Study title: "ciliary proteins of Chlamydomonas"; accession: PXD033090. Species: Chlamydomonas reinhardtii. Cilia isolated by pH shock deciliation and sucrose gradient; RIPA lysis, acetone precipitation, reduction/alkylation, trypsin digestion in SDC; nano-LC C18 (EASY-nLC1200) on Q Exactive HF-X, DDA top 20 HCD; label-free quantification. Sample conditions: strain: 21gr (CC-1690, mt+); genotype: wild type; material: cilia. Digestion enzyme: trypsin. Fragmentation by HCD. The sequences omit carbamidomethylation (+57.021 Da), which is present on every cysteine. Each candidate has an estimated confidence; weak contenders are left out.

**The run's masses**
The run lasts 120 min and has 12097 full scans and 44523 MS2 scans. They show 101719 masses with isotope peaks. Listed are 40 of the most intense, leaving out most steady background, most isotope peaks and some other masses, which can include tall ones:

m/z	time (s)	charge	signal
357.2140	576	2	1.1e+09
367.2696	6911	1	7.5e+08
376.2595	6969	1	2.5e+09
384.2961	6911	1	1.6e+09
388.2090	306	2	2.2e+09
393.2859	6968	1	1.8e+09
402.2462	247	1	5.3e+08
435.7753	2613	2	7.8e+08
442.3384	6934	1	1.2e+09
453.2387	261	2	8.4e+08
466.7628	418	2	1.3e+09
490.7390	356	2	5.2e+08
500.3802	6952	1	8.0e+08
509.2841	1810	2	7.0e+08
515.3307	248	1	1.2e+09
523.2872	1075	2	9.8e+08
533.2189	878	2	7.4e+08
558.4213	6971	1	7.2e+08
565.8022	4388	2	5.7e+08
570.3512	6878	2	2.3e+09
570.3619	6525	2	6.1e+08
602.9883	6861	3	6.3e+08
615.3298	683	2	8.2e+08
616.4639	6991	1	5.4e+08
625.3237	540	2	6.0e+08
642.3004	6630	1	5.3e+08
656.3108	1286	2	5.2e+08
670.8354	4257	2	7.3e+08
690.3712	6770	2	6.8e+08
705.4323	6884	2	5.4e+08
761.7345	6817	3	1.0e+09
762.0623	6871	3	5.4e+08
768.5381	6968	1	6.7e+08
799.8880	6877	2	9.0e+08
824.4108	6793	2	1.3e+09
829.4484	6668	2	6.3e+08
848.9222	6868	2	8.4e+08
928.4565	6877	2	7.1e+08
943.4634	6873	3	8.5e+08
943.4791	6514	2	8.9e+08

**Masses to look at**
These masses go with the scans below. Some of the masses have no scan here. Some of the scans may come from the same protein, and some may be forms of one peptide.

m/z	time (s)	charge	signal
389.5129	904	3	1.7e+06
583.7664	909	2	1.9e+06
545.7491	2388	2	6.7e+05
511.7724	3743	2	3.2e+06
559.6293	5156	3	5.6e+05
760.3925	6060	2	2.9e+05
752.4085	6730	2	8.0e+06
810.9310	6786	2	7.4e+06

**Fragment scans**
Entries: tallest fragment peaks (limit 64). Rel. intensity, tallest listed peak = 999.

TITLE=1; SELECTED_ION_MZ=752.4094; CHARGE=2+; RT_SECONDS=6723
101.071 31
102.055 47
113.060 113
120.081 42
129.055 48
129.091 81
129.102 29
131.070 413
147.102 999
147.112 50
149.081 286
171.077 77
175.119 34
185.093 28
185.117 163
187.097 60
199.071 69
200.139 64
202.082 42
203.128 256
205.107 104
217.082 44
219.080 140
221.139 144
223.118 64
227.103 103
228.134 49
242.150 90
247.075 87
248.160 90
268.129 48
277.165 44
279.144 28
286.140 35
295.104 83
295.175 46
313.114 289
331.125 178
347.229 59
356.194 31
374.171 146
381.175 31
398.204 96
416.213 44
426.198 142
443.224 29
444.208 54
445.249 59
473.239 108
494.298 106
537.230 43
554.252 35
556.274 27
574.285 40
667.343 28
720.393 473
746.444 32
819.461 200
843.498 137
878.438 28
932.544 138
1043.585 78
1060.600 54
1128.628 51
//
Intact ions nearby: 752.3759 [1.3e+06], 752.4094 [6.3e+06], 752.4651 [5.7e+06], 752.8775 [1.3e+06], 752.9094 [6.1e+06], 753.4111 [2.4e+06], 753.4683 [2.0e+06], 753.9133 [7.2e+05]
Labelled peaks:
- 147.11: y(1)
- 248.16: y(2)
- 347.23: y(3)
- 494.30: y(4)
- 720.39: y(6)
- 819.46: y(7)
- 932.54: y(8)
- 1060.60: y(9)
- 217.08: b(2)
- 331.13: b(3)
- 444.21: b(4)
- 129.10: y(1)-H2O
- 1043.59: y(9)-NH3
- 199.07: b(2)-H2O
- 313.11: b(3)-H2O
- 426.20: b(4)-H2O
- 554.25: b(5)-H2O
- 667.34: b(6)-H2O
- 102.06: a(1)
- 416.21: a(4)
- 356.19: internal-NLQ
- 374.17: internal-PEF
- 443.22: internal-SNLQ
- 473.24: internal-VPEF
- 574.29: internal-PEFVT
- 101.07: imm Q
- 120.08: imm F
Peptide: ESNLQIVPEFVTK, near certain, 99%

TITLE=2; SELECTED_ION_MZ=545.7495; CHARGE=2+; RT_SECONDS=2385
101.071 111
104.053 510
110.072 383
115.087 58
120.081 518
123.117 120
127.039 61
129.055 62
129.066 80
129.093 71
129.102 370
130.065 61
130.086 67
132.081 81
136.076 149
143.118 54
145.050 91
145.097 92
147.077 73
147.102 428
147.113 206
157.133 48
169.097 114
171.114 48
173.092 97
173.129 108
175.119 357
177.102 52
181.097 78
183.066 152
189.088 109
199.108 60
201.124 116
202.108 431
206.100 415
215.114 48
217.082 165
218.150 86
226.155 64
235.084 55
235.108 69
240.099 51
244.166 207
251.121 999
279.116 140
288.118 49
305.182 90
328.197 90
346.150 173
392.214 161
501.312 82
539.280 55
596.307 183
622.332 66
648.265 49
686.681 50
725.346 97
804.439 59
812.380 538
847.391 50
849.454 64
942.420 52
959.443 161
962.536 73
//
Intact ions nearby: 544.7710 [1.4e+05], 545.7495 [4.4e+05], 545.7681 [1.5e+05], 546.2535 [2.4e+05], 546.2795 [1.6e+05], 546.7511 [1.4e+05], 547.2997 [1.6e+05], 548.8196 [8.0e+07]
Labelled peaks:
- 147.11: y(1)
- 218.15: y(2)
- 305.18: y(3)
- 392.21: y(4)
- 539.28: y(5)
- 596.31: y(6)
- 725.35: y(7)
- 812.38: y(8)
- 959.44: y(9)
- 279.12: b(2)
- 129.10: y(1)-H2O
- 130.09: y(1)-NH3
- 201.12: y(2)-NH3
- 942.42: y(9)-NH3
- 251.12: a(2)
- 189.09: internal-SE-CO
- 217.08: internal-SE
- 235.11: internal-FS
- 104.05: imm M
- 120.08: imm F
Peptide: MFSEGFSSAK, near certain, 99%

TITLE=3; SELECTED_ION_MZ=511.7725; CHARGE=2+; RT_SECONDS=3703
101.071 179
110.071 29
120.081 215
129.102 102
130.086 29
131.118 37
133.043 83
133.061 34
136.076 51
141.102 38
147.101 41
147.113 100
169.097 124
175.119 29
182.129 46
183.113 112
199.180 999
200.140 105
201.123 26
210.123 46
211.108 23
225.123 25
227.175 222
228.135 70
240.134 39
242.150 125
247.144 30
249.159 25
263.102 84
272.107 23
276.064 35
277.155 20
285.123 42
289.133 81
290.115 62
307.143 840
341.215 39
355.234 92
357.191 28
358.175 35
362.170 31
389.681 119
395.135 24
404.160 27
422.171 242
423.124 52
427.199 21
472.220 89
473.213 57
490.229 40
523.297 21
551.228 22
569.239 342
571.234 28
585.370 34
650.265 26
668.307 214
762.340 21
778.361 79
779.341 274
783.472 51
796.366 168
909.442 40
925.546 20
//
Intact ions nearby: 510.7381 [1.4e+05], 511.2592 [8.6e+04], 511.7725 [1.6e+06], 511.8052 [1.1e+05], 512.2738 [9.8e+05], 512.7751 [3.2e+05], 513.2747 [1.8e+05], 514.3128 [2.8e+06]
Labelled peaks:
- 147.11: y(1)
- 307.14: y(2)
- 422.17: y(3)
- 569.24: y(4)
- 285.12: y(4)++
- 668.31: y(5)
- 796.37: y(6)
- 909.44: y(7)
- 227.18: b(2)
- 355.23: b(3)
- 129.10: y(1)-H2O
- 130.09: y(1)-NH3
- 289.13: y(2)-H2O
- 290.12: y(2)-NH3
- 404.16: y(3)-H2O
- 551.23: y(4)-H2O
- 778.36: y(6)-H2O
- 779.34: y(6)-NH3
- 389.68: y(6)-H2O++
- 199.18: a(2)
- 200.14: internal-QV-CO
- 228.14: internal-QV
- 242.15: internal-IQ
- 247.14: internal-VF
- 263.10: internal-FD
- 276.06: internal-DC
- 341.22: internal-IQV
- 362.17: internal-VFD
- 490.23: internal-QVFD
- 101.07: imm Q
- 120.08: imm F
- 133.04: imm C(cam)
Peptide: IIQVFDCK, near certain, 99%

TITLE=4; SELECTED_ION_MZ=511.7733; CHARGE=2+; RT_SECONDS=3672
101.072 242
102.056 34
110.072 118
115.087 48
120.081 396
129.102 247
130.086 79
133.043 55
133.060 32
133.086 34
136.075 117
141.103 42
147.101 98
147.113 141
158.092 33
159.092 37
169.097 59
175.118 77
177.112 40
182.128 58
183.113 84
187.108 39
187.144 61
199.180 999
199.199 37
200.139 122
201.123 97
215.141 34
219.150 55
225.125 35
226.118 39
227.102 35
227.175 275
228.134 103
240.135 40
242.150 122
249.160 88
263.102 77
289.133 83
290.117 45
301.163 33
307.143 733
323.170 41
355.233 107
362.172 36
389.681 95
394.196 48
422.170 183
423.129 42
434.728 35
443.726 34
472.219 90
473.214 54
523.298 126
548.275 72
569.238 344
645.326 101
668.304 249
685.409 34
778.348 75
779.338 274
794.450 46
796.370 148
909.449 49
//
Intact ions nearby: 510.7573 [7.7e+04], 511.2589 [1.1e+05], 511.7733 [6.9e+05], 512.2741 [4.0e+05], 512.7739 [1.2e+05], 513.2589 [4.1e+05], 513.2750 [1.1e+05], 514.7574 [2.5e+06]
Same precursor as scan 3. Recurring here: that scan's b(3), y(1), y(2), y(3), y(4), y(5), y(6) and y(7).
Labelled peaks:
- 147.11: y(1)
- 307.14: y(2)
- 422.17: y(3)
- 569.24: y(4)
- 668.30: y(5)
- 796.37: y(6)
- 909.45: y(7)
- 227.18: b(2)
- 355.23: b(3)
- 129.10: y(1)-H2O
- 130.09: y(1)-NH3
- 289.13: y(2)-H2O
- 290.12: y(2)-NH3
- 778.35: y(6)-H2O
- 779.34: y(6)-NH3
- 389.68: y(6)-H2O++
- 199.18: a(2)
- 200.14: internal-QV-CO
- 228.13: internal-QV
- 242.15: internal-IQ
- 263.10: internal-FD
- 362.17: internal-VFD
- 101.07: imm Q
- 120.08: imm F
- 133.04: imm C(cam)
Peptide: IIQVFDCK, near certain, 99%

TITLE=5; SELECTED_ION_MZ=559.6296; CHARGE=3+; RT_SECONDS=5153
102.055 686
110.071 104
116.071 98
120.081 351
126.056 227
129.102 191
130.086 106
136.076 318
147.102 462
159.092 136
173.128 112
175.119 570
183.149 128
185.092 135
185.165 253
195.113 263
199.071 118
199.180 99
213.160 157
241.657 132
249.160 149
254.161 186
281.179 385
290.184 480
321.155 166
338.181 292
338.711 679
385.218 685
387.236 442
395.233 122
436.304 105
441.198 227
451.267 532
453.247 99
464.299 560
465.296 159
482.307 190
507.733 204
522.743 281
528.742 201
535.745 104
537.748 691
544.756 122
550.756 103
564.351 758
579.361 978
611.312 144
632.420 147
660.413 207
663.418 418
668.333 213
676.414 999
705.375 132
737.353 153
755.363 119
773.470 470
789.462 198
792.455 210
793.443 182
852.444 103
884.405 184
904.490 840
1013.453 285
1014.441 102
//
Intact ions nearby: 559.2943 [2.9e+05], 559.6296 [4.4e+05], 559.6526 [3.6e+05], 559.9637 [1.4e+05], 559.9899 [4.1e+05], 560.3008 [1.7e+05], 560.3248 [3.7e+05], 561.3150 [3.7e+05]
Labelled peaks:
- 175.12: y(1)
- 338.18: y(2)
- 451.27: y(3)
- 564.35: y(4)
- 663.42: y(5)
- 792.46: y(6)
- 385.22: b(3)
- 611.31: b(5)
- 668.33: b(6)
- 755.36: b(7)
- 884.41: b(8)
- 1013.45: b(9)
- 321.16: y(2)-NH3
- 904.49: y(7)-NH3
- 737.35: b(7)-H2O
- 102.06: imm E
- 136.08: imm Y
Peptide: RLDPEGSEEVILYR selected as M+1, near certain, 99%

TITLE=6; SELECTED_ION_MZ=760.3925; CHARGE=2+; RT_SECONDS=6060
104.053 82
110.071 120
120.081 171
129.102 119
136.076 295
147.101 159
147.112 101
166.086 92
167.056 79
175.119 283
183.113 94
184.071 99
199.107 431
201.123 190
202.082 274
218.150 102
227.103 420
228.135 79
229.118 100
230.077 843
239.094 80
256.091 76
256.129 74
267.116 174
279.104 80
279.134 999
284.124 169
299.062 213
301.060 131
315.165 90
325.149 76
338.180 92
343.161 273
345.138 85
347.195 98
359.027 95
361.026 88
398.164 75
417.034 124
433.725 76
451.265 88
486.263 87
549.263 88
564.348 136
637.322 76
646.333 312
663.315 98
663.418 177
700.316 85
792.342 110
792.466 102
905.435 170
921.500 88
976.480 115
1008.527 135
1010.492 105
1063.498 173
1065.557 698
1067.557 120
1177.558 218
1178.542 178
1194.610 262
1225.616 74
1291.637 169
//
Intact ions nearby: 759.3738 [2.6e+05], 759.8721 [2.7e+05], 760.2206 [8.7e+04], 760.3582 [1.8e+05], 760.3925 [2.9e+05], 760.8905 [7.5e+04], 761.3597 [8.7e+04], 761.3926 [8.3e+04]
Labelled peaks:
- 175.12: y(1)
- 338.18: y(2)
- 451.27: y(3)
- 564.35: y(4)
- 663.42: y(5)
- 792.47: y(6)
- 921.50: y(7)
- 1008.53: y(8)
- 1065.56: y(9)
- 1194.61: y(10)
- 1291.64: y(11)
- 646.33: y(11)++
- 229.12: b(2)
- 1177.56: y(10)-NH3
- 637.32: y(11)-H2O++
- 201.12: a(2)
- 284.12: internal-PEG
- 136.08: imm Y
Peptide: LDPEGSEEVILYR, very likely, 90%
Likely co-fragmented peptide: NDINSALENAMEAK (2+), giving y(1) 147.11, y(2) 218.15, b(2) 230.08, b(3) 343.16, y(3) 347.20, y(6) 663.32, y(8) 905.44, y(9) 976.48

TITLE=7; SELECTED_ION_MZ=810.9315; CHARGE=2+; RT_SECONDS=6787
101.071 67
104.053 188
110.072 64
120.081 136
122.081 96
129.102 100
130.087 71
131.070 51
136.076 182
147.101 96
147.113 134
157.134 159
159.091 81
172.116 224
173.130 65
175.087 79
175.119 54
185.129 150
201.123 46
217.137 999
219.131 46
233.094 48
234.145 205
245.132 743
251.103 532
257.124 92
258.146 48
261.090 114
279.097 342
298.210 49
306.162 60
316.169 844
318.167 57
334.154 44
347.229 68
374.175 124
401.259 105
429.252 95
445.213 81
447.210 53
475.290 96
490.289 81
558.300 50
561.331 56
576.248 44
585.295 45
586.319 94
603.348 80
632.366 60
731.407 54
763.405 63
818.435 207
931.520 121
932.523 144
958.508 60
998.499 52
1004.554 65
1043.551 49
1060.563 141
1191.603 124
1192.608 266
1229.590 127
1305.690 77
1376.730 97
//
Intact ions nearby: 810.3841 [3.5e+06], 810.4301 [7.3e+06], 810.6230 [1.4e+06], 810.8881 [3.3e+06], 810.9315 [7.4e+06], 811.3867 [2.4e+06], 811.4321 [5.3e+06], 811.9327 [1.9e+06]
Labelled peaks:
- 147.11: y(1)
- 234.15: y(2)
- 347.23: y(3)
- 475.29: y(4)
- 603.35: y(5)
- 731.41: y(6)
- 818.44: y(7)
- 931.52: y(8)
- 1060.56: y(9)
- 1191.60: y(10)
- 245.13: b(2)
- 316.17: b(3)
- 429.25: b(4)
- 129.10: y(1)-H2O
- 130.09: y(1)-NH3
- 586.32: y(5)-NH3
- 217.14: a(2)
- 401.26: a(4)
- 157.13: internal-IA-CO
- 173.13: internal-LS-CO
- 185.13: internal-IA
- 201.12: internal-LS
- 233.09: internal-ME-CO
- 257.12: internal-QQ
- 261.09: internal-ME
- 298.21: internal-IAI
- 374.18: internal-IME
- 445.21: internal-AIME
- 101.07: imm Q
- 104.05: imm M
- 932.52: y(8) isotope
- 1192.61: y(10) isotope
Peptide: MIAIMELSQQQLSK selected as M+1, near certain, 99%

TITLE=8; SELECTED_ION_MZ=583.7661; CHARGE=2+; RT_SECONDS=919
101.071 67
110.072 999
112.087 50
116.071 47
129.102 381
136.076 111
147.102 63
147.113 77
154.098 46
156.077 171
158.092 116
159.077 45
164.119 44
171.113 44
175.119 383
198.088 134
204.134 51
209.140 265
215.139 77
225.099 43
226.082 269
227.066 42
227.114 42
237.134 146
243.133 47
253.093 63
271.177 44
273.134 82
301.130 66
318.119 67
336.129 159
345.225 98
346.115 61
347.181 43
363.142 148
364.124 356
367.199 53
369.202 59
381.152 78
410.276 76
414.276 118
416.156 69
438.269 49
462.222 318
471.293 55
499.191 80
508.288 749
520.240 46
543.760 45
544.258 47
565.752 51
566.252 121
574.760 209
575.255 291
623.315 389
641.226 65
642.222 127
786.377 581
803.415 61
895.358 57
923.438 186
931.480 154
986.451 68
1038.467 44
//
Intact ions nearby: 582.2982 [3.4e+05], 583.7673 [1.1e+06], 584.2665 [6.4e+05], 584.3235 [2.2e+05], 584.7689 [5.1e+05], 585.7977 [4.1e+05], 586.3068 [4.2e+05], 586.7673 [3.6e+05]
Labelled peaks:
- 175.12: y(1)
- 345.23: y(3)
- 508.29: y(4)
- 623.32: y(5)
- 786.38: y(6)
- 923.44: y(7)
- 462.22: y(7)++
- 1038.47: y(8)
- 381.15: b(3)
- 158.09: y(1)-NH3
- 271.18: y(2)-NH3
- 226.08: b(2)-H2O
- 227.07: b(2)-NH3
- 363.14: b(3)-H2O
- 364.12: b(3)-NH3
- 641.23: b(5)-H2O
- 642.22: b(5)-NH3
- 101.07: a(1)
- 574.76: precursor-H2O++
- 575.26: precursor-NH3++
- 171.11: internal-GL
- 225.10: internal-DH-CO
- 253.09: internal-DH
- 273.13: internal-HY-CO
- 301.13: internal-HY
- 416.16: internal-DHY
- 110.07: imm H
- 112.09: imm R-NH3
- 136.08: imm Y
Peptide: QDHYDYGLR, near certain, 99%

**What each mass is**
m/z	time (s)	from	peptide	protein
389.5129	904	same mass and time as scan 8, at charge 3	QDHYDYGLR	DHC10
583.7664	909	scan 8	QDHYDYGLR	DHC10
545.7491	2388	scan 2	MFSEGFSSAK	DHC10
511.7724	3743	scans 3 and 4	IIQVFDCK	DHC10
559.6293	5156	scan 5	RLDPEGSEEVILYR selected as M+1	DHC10
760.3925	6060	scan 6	LDPEGSEEVILYR	DHC10
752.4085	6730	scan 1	ESNLQIVPEFVTK	DHC10
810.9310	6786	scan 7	MIAIMELSQQQLSK selected as M+1	DHC10

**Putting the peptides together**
- Scans 1, 2, 3, 4, 5, 6, 7 and 8: 7 peptides of Dynein-1-beta heavy chain, flagellar inner arm I1 complex (DHC10, Q9MBF8). These scans cover residues 1983-1992, 1998-2020, 2035-2048 and 2097-2117 of its 4513 residues.